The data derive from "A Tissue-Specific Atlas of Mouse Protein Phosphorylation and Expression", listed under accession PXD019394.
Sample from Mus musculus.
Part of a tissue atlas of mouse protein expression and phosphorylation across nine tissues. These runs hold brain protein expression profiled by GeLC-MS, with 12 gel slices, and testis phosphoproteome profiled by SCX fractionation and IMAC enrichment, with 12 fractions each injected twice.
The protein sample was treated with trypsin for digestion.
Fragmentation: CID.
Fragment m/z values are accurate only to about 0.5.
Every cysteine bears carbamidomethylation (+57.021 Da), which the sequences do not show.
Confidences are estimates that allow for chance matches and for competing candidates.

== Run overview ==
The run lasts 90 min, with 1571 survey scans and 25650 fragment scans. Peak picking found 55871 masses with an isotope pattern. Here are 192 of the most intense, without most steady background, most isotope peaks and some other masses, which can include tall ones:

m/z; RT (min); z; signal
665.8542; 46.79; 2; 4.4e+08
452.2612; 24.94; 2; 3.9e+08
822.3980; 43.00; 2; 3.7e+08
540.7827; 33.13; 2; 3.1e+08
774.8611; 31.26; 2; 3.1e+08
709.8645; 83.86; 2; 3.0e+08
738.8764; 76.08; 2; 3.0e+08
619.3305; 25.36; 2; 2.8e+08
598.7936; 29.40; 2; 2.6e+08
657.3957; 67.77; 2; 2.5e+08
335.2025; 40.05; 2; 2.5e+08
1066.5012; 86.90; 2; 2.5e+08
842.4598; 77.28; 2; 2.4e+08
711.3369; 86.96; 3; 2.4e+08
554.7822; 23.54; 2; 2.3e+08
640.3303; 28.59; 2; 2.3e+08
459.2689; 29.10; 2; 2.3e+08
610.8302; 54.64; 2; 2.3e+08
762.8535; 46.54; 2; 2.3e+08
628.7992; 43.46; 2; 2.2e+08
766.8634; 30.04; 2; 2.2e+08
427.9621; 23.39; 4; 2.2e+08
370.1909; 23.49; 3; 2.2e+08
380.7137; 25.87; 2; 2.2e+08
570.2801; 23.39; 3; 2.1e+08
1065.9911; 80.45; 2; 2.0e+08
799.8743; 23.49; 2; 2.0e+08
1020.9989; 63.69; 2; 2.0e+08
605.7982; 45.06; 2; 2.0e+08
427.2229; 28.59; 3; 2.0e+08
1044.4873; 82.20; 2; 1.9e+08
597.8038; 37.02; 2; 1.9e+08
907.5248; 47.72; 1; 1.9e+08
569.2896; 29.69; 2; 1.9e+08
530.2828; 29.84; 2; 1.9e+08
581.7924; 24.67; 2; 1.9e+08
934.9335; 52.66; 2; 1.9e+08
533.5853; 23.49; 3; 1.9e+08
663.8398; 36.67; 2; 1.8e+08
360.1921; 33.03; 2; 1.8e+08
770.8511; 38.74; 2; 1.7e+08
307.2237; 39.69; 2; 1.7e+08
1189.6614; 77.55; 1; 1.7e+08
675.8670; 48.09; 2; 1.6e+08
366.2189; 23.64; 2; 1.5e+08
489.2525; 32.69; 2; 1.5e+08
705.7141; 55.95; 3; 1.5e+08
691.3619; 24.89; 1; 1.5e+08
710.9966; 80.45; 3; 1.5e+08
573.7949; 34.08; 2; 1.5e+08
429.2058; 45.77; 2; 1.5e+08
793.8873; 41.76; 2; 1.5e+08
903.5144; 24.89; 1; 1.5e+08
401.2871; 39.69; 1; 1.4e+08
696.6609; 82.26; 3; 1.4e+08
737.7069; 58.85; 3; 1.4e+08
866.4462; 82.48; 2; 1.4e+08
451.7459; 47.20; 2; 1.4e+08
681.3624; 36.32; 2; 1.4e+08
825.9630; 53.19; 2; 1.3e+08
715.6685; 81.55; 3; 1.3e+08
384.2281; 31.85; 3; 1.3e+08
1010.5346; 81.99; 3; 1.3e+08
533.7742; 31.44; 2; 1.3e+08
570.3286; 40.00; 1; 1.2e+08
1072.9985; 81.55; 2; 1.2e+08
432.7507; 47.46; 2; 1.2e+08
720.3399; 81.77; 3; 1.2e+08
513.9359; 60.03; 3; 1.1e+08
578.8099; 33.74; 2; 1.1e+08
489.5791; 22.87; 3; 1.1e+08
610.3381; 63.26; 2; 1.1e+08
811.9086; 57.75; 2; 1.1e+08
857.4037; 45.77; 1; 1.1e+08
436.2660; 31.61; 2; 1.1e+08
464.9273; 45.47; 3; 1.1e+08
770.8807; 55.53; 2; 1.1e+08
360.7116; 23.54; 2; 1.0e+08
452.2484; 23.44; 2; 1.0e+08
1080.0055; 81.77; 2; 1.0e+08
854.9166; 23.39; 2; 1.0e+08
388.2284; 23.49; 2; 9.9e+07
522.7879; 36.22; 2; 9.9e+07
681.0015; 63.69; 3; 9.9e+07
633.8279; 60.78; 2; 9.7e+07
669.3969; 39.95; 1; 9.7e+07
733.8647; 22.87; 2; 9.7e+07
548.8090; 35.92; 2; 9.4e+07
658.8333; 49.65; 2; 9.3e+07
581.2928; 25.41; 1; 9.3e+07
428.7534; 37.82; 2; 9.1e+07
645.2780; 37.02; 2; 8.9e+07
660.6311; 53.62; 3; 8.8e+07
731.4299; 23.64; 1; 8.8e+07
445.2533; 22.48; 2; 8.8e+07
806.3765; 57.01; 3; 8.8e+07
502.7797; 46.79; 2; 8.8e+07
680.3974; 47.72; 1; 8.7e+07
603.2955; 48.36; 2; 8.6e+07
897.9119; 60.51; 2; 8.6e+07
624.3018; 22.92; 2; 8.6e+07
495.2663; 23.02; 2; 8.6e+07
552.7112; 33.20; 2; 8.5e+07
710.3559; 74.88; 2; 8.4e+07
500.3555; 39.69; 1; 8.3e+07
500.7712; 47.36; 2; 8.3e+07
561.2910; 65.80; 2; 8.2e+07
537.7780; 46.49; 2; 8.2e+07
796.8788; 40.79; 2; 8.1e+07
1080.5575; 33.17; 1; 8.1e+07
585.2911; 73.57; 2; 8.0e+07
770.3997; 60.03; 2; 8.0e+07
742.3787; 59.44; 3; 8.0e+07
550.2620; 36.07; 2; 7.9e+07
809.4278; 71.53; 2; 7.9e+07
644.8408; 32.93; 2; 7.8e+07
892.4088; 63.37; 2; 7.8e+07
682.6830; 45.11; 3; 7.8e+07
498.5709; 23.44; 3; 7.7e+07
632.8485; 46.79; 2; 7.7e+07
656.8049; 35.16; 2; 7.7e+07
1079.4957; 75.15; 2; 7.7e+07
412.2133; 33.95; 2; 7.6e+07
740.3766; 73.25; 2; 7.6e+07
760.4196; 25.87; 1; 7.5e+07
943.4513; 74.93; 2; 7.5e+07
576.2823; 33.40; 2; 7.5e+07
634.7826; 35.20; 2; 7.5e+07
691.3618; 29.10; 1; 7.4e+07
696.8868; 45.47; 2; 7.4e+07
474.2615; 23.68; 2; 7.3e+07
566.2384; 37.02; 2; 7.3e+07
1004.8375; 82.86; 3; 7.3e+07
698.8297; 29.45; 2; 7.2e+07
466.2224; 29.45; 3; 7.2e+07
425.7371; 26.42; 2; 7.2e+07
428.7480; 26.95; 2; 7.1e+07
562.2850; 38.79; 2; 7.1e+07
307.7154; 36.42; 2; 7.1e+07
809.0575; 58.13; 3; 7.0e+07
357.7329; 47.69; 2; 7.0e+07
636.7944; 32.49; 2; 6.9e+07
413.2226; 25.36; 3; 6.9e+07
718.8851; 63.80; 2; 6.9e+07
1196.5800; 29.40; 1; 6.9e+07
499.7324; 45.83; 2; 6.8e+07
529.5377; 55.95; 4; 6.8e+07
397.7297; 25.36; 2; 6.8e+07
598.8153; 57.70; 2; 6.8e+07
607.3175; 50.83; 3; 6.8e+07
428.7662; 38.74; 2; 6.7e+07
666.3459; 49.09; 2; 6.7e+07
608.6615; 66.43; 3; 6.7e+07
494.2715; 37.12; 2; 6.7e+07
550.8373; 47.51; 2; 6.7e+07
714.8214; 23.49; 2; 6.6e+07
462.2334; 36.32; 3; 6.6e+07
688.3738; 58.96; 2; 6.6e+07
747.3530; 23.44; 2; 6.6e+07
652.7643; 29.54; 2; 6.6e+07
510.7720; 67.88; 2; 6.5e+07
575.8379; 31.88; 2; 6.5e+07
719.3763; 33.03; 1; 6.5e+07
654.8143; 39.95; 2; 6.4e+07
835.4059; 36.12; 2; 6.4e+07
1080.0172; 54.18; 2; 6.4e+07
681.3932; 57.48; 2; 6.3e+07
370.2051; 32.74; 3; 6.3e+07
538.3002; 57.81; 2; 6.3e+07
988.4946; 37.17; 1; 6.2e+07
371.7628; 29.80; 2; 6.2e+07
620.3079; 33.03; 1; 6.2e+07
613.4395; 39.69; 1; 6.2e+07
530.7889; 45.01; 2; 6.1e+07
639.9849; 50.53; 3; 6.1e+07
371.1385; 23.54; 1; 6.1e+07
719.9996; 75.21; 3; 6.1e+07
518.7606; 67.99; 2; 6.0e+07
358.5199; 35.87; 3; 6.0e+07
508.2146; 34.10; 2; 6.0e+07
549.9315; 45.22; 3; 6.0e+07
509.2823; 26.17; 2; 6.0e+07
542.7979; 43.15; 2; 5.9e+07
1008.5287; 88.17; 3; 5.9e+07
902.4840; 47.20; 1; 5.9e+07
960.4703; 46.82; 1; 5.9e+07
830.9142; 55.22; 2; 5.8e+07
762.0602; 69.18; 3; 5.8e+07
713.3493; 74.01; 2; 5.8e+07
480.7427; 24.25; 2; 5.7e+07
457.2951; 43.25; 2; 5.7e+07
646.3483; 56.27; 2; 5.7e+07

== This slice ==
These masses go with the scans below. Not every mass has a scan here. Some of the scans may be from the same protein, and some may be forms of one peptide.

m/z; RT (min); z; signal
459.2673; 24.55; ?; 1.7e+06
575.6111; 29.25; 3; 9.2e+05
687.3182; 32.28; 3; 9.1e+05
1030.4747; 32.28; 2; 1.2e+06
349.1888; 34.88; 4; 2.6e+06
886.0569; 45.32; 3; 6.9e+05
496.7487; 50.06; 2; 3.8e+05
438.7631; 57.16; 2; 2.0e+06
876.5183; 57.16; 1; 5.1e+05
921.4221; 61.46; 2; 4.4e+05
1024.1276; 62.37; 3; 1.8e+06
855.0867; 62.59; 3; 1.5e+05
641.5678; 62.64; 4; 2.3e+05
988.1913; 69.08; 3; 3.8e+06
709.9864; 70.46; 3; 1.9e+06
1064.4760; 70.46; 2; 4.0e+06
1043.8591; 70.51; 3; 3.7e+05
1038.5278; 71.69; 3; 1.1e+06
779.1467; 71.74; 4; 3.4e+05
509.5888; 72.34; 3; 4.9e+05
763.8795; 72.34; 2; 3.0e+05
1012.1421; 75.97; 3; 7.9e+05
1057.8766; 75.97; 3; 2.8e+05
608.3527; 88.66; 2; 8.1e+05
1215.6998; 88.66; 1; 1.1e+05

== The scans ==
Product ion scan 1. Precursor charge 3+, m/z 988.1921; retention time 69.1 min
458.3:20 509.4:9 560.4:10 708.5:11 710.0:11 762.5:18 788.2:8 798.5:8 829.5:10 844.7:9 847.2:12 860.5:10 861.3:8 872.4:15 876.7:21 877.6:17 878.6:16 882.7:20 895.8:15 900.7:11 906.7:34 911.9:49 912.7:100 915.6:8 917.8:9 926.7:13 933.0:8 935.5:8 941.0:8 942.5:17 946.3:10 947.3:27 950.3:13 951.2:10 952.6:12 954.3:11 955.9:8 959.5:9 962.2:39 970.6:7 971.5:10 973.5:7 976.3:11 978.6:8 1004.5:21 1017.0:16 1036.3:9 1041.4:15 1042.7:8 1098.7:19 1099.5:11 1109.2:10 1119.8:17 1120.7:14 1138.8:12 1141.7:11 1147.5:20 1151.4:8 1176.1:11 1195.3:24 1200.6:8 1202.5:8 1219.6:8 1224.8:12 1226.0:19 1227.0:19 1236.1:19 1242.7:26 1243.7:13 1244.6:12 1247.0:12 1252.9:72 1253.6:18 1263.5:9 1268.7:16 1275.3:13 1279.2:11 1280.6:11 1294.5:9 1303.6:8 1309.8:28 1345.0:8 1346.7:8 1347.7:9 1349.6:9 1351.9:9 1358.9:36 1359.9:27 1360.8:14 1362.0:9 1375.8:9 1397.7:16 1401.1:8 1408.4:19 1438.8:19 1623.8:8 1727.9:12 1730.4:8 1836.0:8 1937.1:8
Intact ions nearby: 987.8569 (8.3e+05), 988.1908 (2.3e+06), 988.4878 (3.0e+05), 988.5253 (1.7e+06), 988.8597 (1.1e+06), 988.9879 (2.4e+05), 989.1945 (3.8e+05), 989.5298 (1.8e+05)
Annotated peaks: 458.3 (y4); 560.4 (y10++); 762.5 (y14++); 860.5 (y16++); 876.7 (y8); 911.9 (y25+++); 970.6 (b18-H2O++); 978.6 (b9); 1119.8 (y10); 1120.7 (y10 M+1); 1141.7 (b10); 1195.3 (b22++); 1242.7 (b11); 1243.7 (b11 M+1); 1252.9 (b23++); 1349.6 (y12); 1358.9 (b25++); 1408.4 (b26++); 1438.8 (b13); 1727.9 (b16)
Sequence: IDGNLVIRPYTPVSSDDDKGFVDLVVK selected as M+1 (high)

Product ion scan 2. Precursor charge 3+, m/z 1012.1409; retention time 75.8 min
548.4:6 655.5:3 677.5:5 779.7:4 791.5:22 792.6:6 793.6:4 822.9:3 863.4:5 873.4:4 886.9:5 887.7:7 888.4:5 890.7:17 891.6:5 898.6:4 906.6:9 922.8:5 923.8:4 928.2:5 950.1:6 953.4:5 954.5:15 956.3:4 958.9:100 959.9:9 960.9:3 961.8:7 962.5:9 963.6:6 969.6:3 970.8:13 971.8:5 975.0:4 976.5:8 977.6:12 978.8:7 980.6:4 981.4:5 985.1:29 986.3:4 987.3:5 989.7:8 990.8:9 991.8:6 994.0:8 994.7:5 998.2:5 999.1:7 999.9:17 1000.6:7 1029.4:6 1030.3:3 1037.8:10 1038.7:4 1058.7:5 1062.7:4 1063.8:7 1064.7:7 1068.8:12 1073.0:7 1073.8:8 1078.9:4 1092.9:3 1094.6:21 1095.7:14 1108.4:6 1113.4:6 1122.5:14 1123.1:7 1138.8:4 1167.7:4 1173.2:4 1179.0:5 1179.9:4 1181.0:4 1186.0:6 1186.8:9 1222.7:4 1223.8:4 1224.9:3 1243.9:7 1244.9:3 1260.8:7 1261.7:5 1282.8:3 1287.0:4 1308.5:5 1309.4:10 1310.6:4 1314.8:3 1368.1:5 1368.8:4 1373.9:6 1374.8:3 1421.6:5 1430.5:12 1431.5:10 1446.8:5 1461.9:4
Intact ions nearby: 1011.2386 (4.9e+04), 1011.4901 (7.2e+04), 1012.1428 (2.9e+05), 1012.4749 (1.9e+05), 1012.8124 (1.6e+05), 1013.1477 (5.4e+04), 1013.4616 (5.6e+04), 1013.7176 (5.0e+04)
Annotated peaks: 548.4 (y4); 677.5 (y5); 791.5 (y6); 792.6 (y6 M+1); 890.7 (y7); 891.6 (y7 M+1); 906.6 (b7 or b15++); 977.6 (b8); 978.8 (b8 M+1); 990.8 (b17-H2O++); 999.9 (b17++); 1037.8 (y8); 1038.7 (y8 M+1); 1094.6 (y9); 1095.7 (y9 M+1); 1122.5 (b19++); 1186.8 (y20++); 1260.8 (b11); 1261.7 (b11 M+1); 1446.8 (b12)
Sequence: LWYTVDKAPDAWDYSQ(deam)GFVNEEMIR (low); or LWYTVDKAPDAWDYSQGFVNEEMIR selected as M+1 (very low)
The extra dalton could be deamidation or an isotope peak.

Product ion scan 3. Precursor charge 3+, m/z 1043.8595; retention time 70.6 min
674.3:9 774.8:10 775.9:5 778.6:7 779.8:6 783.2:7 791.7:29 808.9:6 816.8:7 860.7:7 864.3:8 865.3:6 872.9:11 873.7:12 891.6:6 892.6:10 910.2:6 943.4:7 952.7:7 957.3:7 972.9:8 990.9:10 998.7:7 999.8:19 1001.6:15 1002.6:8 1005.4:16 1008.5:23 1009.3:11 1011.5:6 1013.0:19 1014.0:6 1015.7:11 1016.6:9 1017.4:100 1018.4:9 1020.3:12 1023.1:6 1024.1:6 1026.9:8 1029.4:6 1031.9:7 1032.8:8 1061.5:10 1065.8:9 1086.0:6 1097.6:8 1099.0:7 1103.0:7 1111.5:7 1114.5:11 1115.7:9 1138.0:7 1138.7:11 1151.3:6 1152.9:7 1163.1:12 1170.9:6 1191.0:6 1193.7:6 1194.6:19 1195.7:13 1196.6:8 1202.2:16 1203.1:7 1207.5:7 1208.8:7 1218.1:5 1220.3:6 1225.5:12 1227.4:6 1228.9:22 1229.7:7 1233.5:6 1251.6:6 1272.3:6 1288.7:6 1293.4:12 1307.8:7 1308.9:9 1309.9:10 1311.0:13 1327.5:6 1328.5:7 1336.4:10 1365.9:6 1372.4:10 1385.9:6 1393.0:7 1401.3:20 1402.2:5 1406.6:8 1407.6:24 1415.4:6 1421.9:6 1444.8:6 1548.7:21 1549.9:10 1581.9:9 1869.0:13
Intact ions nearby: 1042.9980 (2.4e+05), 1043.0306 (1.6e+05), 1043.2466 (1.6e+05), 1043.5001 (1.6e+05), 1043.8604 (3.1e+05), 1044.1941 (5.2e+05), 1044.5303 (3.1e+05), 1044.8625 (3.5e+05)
Annotated peaks: 674.3 (y6); 774.8 (b16++); 791.7 (y15++); 872.9 (b18++); 892.6 (b19-H2O++); 1001.6 (y9); 1002.6 (y9 M+1); 1017.4 (y20++); 1114.5 (y10); 1115.7 (y10 M+1); 1194.6 (b12); 1195.7 (b12 M+1); 1228.9 (b25++); 1293.4 (b26++); 1307.8 (b13); 1385.9 (y13); 1401.3 (b28++); 1406.6 (y28++); 1548.7 (b16); 1549.9 (b16 M+1); 1581.9 (y15)
Sequence: M(ox)AVAAQEGDAHPLGALPVGTLINNVESEPGR (very high)

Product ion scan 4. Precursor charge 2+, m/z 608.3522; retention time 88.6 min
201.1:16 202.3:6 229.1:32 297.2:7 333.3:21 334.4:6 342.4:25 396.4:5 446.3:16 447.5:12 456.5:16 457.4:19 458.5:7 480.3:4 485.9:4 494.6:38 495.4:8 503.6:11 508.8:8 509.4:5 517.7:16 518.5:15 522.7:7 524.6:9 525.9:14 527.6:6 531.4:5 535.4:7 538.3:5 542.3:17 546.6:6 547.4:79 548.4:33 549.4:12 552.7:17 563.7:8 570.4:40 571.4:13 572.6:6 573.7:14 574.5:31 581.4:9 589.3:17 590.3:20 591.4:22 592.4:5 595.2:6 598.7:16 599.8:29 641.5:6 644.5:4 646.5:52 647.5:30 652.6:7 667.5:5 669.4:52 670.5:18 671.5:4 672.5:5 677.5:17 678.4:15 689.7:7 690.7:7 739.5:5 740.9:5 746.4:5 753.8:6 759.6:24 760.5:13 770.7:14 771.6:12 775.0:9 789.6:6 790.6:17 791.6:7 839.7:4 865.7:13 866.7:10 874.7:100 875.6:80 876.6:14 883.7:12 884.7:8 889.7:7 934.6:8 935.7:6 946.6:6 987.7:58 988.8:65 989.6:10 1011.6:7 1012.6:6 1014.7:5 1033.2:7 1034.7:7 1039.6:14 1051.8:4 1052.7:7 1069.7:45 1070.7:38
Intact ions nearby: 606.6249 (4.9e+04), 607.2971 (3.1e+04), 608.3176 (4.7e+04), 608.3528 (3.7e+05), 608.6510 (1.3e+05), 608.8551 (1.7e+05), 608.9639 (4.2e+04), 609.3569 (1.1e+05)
Annotated peaks: 201.1 (a2); 229.1 (b2); 333.3 (y2); 342.4 (b3); 446.3 (y3); 457.4 (b4); 458.5 (b4 M+1); 494.6 (y8++); 547.4 (y4); 548.4 (y4 M+1); 570.4 (b5); 571.4 (b5 M+1); 641.5 (a6); 646.5 (y5); 669.4 (b6); 670.5 (b6 M+1); 759.6 (y6); 760.5 (y6 M+1); 770.7 (b7); 865.7 (b8-H2O); 874.7 (y7); 883.7 (b8); 884.7 (b8 M+1); 987.7 (y8); 1051.8 (b9-H2O); 1069.7 (b9); 1070.7 (b9 M+1)
Sequence: DLIDLVTLWK (very high)

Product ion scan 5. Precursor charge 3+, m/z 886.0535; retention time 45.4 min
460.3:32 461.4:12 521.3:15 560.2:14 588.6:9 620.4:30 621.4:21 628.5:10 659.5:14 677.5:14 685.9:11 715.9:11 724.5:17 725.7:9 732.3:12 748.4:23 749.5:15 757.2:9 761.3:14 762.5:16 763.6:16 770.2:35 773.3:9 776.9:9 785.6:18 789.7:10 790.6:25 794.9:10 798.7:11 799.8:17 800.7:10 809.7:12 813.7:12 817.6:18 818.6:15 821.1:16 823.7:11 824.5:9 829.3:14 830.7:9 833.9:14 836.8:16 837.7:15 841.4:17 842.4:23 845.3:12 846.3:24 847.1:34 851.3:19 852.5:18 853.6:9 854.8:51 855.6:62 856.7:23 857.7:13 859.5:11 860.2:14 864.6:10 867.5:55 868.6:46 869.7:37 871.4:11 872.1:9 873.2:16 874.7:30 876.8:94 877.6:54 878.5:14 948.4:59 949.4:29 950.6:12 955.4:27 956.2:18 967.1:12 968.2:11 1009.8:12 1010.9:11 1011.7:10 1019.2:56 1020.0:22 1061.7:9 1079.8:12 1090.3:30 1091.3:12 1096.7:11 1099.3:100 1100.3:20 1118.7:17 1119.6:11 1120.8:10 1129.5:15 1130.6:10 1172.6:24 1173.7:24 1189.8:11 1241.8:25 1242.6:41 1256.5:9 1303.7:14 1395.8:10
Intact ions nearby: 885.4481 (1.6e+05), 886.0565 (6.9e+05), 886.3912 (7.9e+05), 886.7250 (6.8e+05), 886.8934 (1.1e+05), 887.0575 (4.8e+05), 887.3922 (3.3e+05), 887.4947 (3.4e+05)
Annotated peaks: 460.3 (y4); 461.4 (y4 M+1); 620.4 (y5); 659.5 (y12++); 724.5 (b6); 748.4 (y6); 770.2 (b14++); 798.7 (b15++); 817.6 (y15++); 854.8 (b16++); 948.4 (y8); 949.4 (y8 M+1); 955.4 (b18++); 967.1 (y18++); 1019.2 (b19++); 1061.7 (y9); 1096.7 (y20++); 1099.3 (b20++); 1118.7 (y10); 1119.6 (y10 M+1); 1189.8 (y11); 1241.8 (b23++)
Sequence: HLVDQMPDSSDNQAGLAEQCPGMR (very high)

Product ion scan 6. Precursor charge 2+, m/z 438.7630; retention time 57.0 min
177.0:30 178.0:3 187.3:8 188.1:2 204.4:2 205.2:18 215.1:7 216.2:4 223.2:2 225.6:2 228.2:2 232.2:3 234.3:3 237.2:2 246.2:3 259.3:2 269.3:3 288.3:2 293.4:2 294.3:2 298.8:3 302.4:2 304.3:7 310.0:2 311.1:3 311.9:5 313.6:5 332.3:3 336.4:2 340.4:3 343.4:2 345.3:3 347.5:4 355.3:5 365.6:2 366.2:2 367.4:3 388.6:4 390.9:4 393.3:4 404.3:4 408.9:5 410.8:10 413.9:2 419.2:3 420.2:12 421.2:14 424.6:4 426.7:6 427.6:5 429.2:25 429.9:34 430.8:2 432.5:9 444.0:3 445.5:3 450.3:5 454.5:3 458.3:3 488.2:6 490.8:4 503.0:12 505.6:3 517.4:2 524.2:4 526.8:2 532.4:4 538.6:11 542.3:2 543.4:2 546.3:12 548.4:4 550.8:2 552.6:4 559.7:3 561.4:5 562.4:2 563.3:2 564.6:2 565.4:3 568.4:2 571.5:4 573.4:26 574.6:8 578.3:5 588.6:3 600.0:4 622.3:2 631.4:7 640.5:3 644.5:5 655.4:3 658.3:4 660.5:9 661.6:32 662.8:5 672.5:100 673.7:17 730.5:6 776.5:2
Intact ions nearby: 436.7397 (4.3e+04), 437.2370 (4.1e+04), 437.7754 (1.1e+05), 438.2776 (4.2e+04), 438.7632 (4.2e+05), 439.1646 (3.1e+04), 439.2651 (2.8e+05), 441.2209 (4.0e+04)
Annotated peaks: 177.0 (a2); 187.3 (b2-H2O); 205.2 (b2); 246.2 (y2); 304.3 (b3); 345.3 (y3); 419.2 (b4); 429.9 (prec-H2O++); 532.4 (b5); 573.4 (y5); 574.6 (y5 M+1); 631.4 (b6); 655.4 (y6-NH3); 672.5 (y6); 673.7 (y6 M+1); 730.5 (b7)
Sequence: GFVDLVVK (very high)

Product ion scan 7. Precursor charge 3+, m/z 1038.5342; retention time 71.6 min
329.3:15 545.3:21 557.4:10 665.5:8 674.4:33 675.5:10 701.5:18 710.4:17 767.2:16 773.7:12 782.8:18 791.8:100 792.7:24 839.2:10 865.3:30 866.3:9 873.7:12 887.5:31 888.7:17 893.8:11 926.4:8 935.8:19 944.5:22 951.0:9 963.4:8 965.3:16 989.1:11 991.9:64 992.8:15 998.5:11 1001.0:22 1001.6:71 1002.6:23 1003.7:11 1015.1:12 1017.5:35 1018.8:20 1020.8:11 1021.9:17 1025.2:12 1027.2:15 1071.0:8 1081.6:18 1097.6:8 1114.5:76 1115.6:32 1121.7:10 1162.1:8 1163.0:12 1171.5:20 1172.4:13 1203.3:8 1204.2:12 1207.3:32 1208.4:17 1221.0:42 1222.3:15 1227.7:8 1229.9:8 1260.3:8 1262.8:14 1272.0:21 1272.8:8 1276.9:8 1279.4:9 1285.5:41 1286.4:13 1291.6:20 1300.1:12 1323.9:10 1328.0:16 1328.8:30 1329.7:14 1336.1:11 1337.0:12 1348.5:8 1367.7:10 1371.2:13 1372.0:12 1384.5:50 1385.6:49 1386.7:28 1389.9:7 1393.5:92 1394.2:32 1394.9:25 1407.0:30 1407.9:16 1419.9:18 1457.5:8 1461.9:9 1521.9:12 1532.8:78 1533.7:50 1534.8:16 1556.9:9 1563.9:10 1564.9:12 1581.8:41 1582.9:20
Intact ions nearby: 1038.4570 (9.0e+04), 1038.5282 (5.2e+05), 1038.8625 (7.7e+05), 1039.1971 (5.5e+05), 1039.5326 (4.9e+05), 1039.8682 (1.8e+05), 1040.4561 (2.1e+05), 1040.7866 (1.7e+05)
Against scan 3, the neutral mass is about 15.98 Da lighter. Shared peaks include scan 3's y6, y9, y10, y15, y15++, y20++ and y28++. Moved by the same mass, divided by the ion's charge: that scan's b13 to 1291.6, b16 to 1532.8, b16++ to 767.2, b18++ to 865.3, b25++ to 1221.0.
Annotated peaks: 329.3 (y3); 545.3 (y5); 674.4 (y6); 675.5 (y6 M+1); 701.5 (b7 or b15-H2O++); 710.4 (b15++); 767.2 (b16++); 791.8 (y15++); 865.3 (b18++); 887.5 (y8); 888.7 (y8 M+1); 893.8 (b19++); 926.4 (b10-H2O); 944.5 (b10); 1001.0 (b21++); 1001.6 (y9); 1002.6 (y9 M+1); 1017.5 (y20++); 1081.6 (b11); 1097.6 (y10-NH3); 1114.5 (y10); 1115.6 (y10 M+1); 1162.1 (b24-H2O++); 1171.5 (b24++); 1207.3 (y24++); 1221.0 (b25++); 1227.7 (y11); 1272.0 (y25++); 1285.5 (b26++); 1291.6 (b13); 1328.8 (y12 or b27++); 1336.1 (y26++); 1367.7 (y13-H2O); 1371.2 (y27++); 1384.5 (b28-H2O++); 1393.5 (b28++); 1407.0 (y28++); 1532.8 (b16); 1533.7 (b16 M+1); 1581.8 (y15); 1582.9 (y15 M+1)
Sequence: MAVAAQEGDAHPLGALPVGTLINNVESEPGR (high)

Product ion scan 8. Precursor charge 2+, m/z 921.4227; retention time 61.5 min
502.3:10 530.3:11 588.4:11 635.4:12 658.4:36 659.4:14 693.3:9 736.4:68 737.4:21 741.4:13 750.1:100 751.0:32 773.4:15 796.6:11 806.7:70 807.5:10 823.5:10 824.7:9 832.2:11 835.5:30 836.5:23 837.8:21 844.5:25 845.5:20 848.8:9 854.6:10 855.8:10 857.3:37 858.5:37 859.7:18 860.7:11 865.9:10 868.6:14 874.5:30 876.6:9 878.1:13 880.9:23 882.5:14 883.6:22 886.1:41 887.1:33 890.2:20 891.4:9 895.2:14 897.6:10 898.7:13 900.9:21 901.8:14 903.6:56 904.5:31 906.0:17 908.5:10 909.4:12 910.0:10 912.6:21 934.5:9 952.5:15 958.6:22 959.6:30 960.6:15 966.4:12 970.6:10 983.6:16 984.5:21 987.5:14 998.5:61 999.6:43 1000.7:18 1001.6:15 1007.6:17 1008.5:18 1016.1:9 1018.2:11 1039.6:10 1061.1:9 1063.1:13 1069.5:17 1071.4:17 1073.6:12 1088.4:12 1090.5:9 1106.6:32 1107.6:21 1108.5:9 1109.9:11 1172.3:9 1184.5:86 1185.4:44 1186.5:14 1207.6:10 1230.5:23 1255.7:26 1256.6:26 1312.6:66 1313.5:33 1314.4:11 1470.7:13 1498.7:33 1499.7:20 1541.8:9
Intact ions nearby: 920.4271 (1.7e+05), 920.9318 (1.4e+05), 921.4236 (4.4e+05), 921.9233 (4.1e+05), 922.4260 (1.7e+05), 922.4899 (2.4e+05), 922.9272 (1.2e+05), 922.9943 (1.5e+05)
Annotated peaks: 502.3 (a4); 530.3 (b4); 635.4 (y5); 658.4 (b6); 659.4 (b6 M+1); 736.4 (y6); 737.4 (y6 M+1); 750.1 (y13++); 773.4 (b7); 806.7 (y14++); 835.5 (y7); 844.5 (b8); 912.6 (prec-H2O++); 998.5 (y8); 999.6 (y8 M+1); 1007.6 (b9); 1069.5 (y9); 1106.6 (b10); 1107.6 (b10 M+1); 1184.5 (y10); 1185.4 (y10 M+1); 1207.6 (b11); 1255.7 (y11); 1312.6 (y12); 1313.5 (y12 M+1); 1498.7 (y13); 1499.7 (y13 M+1)
Sequence: MVIWGAN(deam)AYVTEEDSR (very high)

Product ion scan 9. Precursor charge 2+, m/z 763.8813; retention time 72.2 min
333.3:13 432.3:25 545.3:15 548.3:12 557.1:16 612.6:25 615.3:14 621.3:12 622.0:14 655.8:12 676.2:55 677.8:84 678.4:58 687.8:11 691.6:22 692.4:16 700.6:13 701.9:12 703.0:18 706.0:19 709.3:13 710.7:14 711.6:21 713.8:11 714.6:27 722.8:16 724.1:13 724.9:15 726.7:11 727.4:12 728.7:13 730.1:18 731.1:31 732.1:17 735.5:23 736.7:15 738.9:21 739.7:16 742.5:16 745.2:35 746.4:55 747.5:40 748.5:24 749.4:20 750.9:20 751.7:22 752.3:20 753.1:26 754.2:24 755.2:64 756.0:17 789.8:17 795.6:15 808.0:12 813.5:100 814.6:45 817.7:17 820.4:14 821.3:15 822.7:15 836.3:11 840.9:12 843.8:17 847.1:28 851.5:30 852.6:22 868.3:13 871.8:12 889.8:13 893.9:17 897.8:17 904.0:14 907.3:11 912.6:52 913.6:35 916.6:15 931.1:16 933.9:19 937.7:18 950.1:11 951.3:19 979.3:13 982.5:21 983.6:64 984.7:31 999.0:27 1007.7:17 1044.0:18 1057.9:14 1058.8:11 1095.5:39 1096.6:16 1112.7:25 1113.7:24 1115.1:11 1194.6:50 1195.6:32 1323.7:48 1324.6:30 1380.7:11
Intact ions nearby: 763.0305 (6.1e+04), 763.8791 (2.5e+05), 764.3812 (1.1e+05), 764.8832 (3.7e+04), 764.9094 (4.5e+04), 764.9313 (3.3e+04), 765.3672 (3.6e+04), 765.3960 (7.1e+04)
Annotated peaks: 333.3 (y3); 432.3 (y4); 545.3 (y5); 615.3 (b6); 676.2 (y6); 677.8 (y12++); 735.5 (y13++); 755.2 (prec-H2O++); 813.5 (y7); 814.6 (y7 M+1); 851.5 (b8); 912.6 (y8); 913.6 (y8 M+1); 982.5 (b9); 983.6 (y9); 984.7 (y9 M+1); 1095.5 (b10); 1096.6 (b10 M+1); 1112.7 (y10); 1194.6 (b11); 1195.6 (b11 M+1); 1323.7 (b12); 1324.6 (b12 M+1); 1380.7 (b13)
Sequence: GDLEEAVHMLVEGK (very high)

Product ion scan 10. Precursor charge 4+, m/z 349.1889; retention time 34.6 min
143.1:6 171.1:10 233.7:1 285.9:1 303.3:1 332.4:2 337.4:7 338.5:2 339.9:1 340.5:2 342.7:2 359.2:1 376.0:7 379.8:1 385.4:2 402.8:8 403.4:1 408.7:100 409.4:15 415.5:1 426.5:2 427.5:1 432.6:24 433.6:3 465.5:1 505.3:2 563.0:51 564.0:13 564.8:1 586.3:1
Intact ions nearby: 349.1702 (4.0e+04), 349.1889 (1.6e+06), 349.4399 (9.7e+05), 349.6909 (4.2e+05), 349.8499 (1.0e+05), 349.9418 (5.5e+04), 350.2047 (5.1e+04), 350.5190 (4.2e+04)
Annotated peaks: 143.1 (a2); 171.1 (b2); 337.4 (y8+++); 408.7 (y10+++); 432.6 (y11+++); 505.3 (y8++); 563.0 (y9++)
Sequence: VAVN(deam)GVHLHYQR (high)

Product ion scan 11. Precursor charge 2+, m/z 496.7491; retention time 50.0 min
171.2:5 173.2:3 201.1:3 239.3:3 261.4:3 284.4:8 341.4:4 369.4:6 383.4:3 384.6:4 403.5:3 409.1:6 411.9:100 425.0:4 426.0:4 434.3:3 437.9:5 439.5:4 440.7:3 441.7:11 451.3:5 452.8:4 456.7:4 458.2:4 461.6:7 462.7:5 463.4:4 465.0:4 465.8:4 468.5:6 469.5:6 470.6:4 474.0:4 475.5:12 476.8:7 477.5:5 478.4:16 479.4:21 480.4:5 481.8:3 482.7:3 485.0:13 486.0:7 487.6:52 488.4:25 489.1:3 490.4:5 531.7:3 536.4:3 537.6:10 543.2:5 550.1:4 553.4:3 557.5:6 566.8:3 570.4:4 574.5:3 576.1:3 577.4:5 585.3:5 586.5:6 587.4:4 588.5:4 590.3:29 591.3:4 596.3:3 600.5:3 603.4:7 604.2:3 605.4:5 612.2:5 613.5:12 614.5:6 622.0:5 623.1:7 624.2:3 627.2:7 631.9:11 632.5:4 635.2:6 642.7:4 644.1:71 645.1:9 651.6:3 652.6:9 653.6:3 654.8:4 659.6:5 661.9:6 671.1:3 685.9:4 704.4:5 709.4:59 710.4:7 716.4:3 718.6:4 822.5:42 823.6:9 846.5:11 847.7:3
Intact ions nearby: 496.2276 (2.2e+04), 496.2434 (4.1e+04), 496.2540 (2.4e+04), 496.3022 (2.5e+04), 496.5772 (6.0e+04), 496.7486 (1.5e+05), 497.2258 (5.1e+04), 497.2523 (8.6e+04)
Annotated peaks: 171.2 (b2); 284.4 (b3); 341.4 (b4); 411.9 (y7++); 487.6 (prec-H2O++); 652.6 (y5); 653.6 (y5 M+1); 709.4 (y6); 710.4 (y6 M+1); 718.6 (b7); 822.5 (y7); 823.6 (y7 M+1); 846.5 (b8); 847.7 (b8 M+1)
Sequence: GIIGDMMQK (very high)

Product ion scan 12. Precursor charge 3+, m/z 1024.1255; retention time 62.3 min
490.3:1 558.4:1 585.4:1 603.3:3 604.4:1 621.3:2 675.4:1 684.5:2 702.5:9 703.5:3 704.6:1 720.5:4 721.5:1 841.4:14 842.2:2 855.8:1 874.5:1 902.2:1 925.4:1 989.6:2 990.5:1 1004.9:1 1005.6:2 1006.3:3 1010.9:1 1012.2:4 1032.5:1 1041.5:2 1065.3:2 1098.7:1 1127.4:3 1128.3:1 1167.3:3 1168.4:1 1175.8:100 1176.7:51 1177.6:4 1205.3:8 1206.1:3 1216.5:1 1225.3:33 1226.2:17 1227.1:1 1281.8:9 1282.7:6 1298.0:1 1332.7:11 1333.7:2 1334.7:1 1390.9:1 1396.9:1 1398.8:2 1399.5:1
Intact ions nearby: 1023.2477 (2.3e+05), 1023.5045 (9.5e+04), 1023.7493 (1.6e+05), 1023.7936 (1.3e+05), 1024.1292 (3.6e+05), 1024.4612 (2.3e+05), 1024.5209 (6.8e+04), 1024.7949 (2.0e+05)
Annotated peaks: 603.3 (b6-H2O); 604.4 (b6-H2O M+1); 621.3 (b6); 702.5 (b7-H2O); 703.5 (b7-H2O M+1); 720.5 (b7); 721.5 (b7 M+1); 1041.5 (y17++); 1167.3 (y20-H2O++); 1175.8 (y20++); 1281.8 (y22++); 1332.7 (y23++ or b24-H2O++)
Sequence: YDGATIVPGDQGADYQHFIQ(deam)QCTDDVR (low); or YDGATIVPGDQGADYQHFIQQ(deam)CTDDVR (low); or YDGATIVPGDQGADYQ(deam)HFIQQCTDDVR (very low)
Localization is not certain.

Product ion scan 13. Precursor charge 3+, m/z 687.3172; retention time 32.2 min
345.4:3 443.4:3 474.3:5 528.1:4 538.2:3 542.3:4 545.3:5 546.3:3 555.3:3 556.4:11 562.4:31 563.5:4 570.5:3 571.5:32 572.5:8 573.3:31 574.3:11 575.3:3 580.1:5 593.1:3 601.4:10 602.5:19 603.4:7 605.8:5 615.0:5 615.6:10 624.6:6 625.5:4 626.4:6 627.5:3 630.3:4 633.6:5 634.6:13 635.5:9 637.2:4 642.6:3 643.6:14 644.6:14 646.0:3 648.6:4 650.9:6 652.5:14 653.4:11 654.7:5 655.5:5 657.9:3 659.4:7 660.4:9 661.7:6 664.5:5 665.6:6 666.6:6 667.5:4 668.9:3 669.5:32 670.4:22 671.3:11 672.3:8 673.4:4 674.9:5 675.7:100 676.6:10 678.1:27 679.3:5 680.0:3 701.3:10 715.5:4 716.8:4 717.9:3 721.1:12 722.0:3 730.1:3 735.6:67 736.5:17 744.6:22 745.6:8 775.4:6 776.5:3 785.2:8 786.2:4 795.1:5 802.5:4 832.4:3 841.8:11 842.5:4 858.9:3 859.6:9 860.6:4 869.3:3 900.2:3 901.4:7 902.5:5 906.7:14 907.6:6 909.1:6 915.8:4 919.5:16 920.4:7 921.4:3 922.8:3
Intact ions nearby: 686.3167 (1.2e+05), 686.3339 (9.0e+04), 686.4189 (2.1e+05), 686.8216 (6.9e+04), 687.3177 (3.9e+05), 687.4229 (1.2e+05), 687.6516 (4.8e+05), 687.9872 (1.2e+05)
Annotated peaks: 345.4 (y3); 474.3 (b4); 556.4 (b5-NH3); 562.4 (y11-H2O++); 571.5 (y11++); 573.3 (b5); 574.3 (b5 M+1); 601.4 (b12++); 602.5 (y5); 603.4 (y5 M+1); 643.6 (y13++); 660.4 (b6); 701.3 (y6 or y14++); 721.1 (b15-H2O++); 735.6 (y15-H2O++); 744.6 (y15++); 775.4 (b7); 776.5 (b7 M+1); 802.5 (y7); 832.4 (b8); 859.6 (y8); 860.6 (y8 M+1); 919.5 (b9); 920.4 (b9 M+1)
Sequence: TEENVSDGSPNAGTVEQTPK (very high)

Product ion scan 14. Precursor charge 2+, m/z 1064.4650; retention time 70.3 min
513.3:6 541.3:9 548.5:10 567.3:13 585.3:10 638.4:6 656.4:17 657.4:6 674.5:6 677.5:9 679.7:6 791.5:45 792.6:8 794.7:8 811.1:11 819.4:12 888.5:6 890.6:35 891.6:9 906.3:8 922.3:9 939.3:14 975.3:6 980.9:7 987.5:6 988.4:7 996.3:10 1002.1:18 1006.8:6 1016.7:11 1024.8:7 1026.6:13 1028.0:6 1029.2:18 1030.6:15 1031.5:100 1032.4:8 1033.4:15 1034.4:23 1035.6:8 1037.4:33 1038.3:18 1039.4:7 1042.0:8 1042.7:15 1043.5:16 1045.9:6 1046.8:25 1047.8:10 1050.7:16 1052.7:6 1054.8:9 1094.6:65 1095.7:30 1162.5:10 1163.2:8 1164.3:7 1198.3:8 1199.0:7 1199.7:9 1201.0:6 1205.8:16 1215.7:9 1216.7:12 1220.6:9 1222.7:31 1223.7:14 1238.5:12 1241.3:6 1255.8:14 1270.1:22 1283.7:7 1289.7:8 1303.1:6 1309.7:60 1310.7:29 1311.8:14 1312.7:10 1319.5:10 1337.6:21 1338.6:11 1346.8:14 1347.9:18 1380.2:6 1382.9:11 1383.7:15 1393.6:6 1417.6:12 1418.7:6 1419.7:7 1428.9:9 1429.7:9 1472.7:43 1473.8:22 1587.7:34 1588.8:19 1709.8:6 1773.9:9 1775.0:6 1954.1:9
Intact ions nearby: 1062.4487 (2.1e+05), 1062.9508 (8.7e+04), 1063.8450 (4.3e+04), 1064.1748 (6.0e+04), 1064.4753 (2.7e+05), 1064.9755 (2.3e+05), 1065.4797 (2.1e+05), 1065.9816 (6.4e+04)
Annotated peaks: 513.3 (a5); 541.3 (b5); 548.5 (y4); 638.4 (b6-H2O); 656.4 (b6); 657.4 (b6 M+1); 677.5 (y5); 791.5 (y6); 792.6 (y6 M+1); 794.7 (y13++); 819.4 (b7); 888.5 (b8-H2O); 890.6 (y7); 891.6 (y7 M+1); 906.3 (b8); 1029.2 (y17++); 1034.4 (b9); 1035.6 (b9 M+1); 1037.4 (y8); 1038.3 (y8 M+1); 1094.6 (y9); 1095.7 (y9 M+1); 1220.6 (b11-H2O); 1222.7 (y10); 1223.7 (y10 M+1); 1238.5 (b11); 1309.7 (y11); 1310.7 (y11 M+1); 1337.6 (b12); 1338.6 (b12 M+1); 1472.7 (y12); 1473.8 (y12 M+1); 1587.7 (y13); 1588.8 (y13 M+1); 1709.8 (b15); 1773.9 (y14); 1775.0 (y14 M+1)
Sequence: APDAWDYSQGFVNEEMIR (high)

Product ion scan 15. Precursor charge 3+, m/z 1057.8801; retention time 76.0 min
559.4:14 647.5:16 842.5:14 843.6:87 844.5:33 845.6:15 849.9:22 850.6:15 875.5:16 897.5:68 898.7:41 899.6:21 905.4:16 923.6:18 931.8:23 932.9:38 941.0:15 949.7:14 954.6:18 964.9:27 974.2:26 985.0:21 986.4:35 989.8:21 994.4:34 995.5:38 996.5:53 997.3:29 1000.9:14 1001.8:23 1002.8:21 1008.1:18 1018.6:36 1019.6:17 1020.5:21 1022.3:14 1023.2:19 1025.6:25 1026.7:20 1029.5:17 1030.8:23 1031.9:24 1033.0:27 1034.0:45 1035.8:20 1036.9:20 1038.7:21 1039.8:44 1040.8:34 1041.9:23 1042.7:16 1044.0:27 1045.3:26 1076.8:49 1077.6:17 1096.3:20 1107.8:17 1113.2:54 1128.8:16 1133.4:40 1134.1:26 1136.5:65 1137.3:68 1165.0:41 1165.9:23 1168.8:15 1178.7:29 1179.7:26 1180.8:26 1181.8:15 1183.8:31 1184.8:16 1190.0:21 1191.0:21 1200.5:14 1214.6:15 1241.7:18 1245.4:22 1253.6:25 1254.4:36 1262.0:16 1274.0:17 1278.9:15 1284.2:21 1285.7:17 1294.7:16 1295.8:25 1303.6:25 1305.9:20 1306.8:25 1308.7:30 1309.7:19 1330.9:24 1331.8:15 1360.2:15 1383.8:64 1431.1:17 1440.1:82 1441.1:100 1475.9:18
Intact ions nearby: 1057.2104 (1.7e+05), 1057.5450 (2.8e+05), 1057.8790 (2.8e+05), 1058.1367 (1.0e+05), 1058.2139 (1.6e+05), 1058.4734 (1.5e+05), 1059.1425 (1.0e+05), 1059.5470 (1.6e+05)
Annotated peaks: 647.5 (y5); 843.6 (y7); 844.5 (y7 M+1); 849.9 (y15++); 905.4 (b7); 989.8 (y18++); 994.4 (b18++); 1018.6 (b8); 1019.6 (b8 M+1); 1033.0 (y19++); 1076.8 (y20++); 1133.4 (y21++); 1183.8 (y10); 1184.8 (y10 M+1); 1190.0 (y22++); 1303.6 (y24++); 1330.9 (y11); 1331.8 (y11 M+1); 1440.1 (y26++)
Sequence: YQLCVQLLSSAHAPLGTFQPDPVMIQQK selected as M+2 (low); or YQLCVQLLSSAHAPLGTFQ(deam)PDPVMIQQK selected as M+1 (very low); or YQLCVQLLSSAHAPLGTFQPDPVMIQ(deam)QK selected as M+1 (very low); or YQLCVQLLSSAHAPLGTFQPDPVMIQQ(deam)K selected as M+1 (very low)
The extra dalton could be deamidation or an isotope peak.

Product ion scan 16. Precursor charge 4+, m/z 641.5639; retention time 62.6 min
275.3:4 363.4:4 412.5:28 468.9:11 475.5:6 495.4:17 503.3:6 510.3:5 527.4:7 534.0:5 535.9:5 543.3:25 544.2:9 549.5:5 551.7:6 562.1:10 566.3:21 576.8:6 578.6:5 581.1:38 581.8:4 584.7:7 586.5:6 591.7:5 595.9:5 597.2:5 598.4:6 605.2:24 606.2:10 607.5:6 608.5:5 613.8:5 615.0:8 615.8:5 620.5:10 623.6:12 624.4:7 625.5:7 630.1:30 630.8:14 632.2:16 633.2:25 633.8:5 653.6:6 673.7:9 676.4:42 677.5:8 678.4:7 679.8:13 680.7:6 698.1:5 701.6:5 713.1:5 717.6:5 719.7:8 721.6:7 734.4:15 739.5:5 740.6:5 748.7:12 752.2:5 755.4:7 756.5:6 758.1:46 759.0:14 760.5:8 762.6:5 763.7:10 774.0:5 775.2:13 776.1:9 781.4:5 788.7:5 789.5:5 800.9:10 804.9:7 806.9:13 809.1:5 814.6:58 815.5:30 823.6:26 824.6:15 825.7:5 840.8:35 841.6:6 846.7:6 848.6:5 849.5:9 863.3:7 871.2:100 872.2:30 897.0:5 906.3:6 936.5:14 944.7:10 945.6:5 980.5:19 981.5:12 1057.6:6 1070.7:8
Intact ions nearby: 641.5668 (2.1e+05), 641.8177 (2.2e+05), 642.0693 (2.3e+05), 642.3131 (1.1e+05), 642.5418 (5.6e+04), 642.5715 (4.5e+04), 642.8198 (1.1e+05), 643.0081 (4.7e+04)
Annotated peaks: 412.5 (b4 or y7++); 468.9 (y8++); 527.4 (b5); 581.1 (b15+++); 605.2 (y5); 606.2 (y5 M+1); 676.4 (y6); 677.5 (y6 M+1); 679.8 (y17+++); 739.5 (b7); 758.1 (b13++); 763.7 (b20+++); 814.6 (b14++); 823.6 (y7); 824.6 (y7 M+1); 871.2 (b15++); 936.5 (y8); 944.7 (b16++)
Sequence: AVLKDPN(deam)DHTVCYLLFANQSEK (high)

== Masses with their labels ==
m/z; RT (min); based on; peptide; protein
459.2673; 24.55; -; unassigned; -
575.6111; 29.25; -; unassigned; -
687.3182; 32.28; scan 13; TEENVSDGSPNAGTVEQTPK; Cdkn1b
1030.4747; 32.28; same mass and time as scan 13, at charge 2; TEENVSDGSPNAGTVEQTPK; Cdkn1b
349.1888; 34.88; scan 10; VAVN(deam)GVHLHYQR; Bphl
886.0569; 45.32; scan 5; HLVDQMPDSSDNQAGLAEQCPGMR; Cdkn1b
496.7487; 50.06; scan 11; GIIGDMMQK; Cuedc2
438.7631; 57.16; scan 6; GFVDLVVK; Cyb5r3
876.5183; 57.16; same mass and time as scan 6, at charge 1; GFVDLVVK; Cyb5r3
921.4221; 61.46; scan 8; MVIWGAN(deam)AYVTEEDSR; Bphl
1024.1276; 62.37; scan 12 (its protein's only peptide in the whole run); YDGATIVPGDQGADYQHFIQ(deam)QCTDDVR (site uncertain); Cotl1 (rests on one peptide)
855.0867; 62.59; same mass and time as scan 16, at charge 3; AVLKDPN(deam)DHTVCYLLFANQSEK; Cyb5r3
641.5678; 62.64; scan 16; AVLKDPN(deam)DHTVCYLLFANQSEK; Cyb5r3
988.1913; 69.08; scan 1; IDGNLVIRPYTPVSSDDDKGFVDLVVK selected as M+1; Cyb5r3
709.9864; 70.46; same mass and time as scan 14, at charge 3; APDAWDYSQGFVNEEMIR; Cyb5r3
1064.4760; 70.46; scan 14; APDAWDYSQGFVNEEMIR; Cyb5r3
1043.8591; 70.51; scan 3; M(ox)AVAAQEGDAHPLGALPVGTLINNVESEPGR; Mrpl2
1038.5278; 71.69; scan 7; MAVAAQEGDAHPLGALPVGTLINNVESEPGR; Mrpl2
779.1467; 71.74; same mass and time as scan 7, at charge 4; MAVAAQEGDAHPLGALPVGTLINNVESEPGR; Mrpl2
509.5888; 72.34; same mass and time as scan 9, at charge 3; GDLEEAVHMLVEGK; Cuedc2
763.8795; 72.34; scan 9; GDLEEAVHMLVEGK; Cuedc2
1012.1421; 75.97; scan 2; LWYTVDKAPDAWDYSQ(deam)GFVNEEMIR (only a guess); Cyb5r3, if the peptide is right
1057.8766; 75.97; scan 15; YQLCVQLLSSAHAPLGTFQPDPVMIQQK selected as M+2 (uncertain); Fbxo44
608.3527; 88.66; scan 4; DLIDLVTLWK; Fbxo44
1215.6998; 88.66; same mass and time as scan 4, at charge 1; DLIDLVTLWK; Fbxo44

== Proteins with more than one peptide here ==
- Scans 1, 6, 14 and 16: 4 peptides of NADH-cytochrome b5 reductase 3 (Cyb5r3, Q9DCN2). These scans cover residues 85-111, 193-214 and 242-259 of its 301 residues. Scan 2 may belong here too.
- Scans 4 and 15: 2 peptides of F-box only protein 44 (Fbxo44, Q8BK26). These scans cover residues 39-48 and 174-201 of its 255 residues.
- Scans 5 and 13: 2 peptides of Cyclin-dependent kinase inhibitor 1B (Cdkn1b, Q4FJM2). These scans cover residues 129-152 and 170-189 of its 197 residues.
- Scans 8 and 10: 2 peptides of Serine hydrolase BPHL (Bphl, Q8R164). These scans cover residues 44-55 and 159-174 of its 291 residues.
- Scans 9 and 11: 2 peptides of CUE domain-containing protein 2 (Cuedc2, Q9CXX9). These scans cover residues 74-82 and 170-183 of its 284 residues.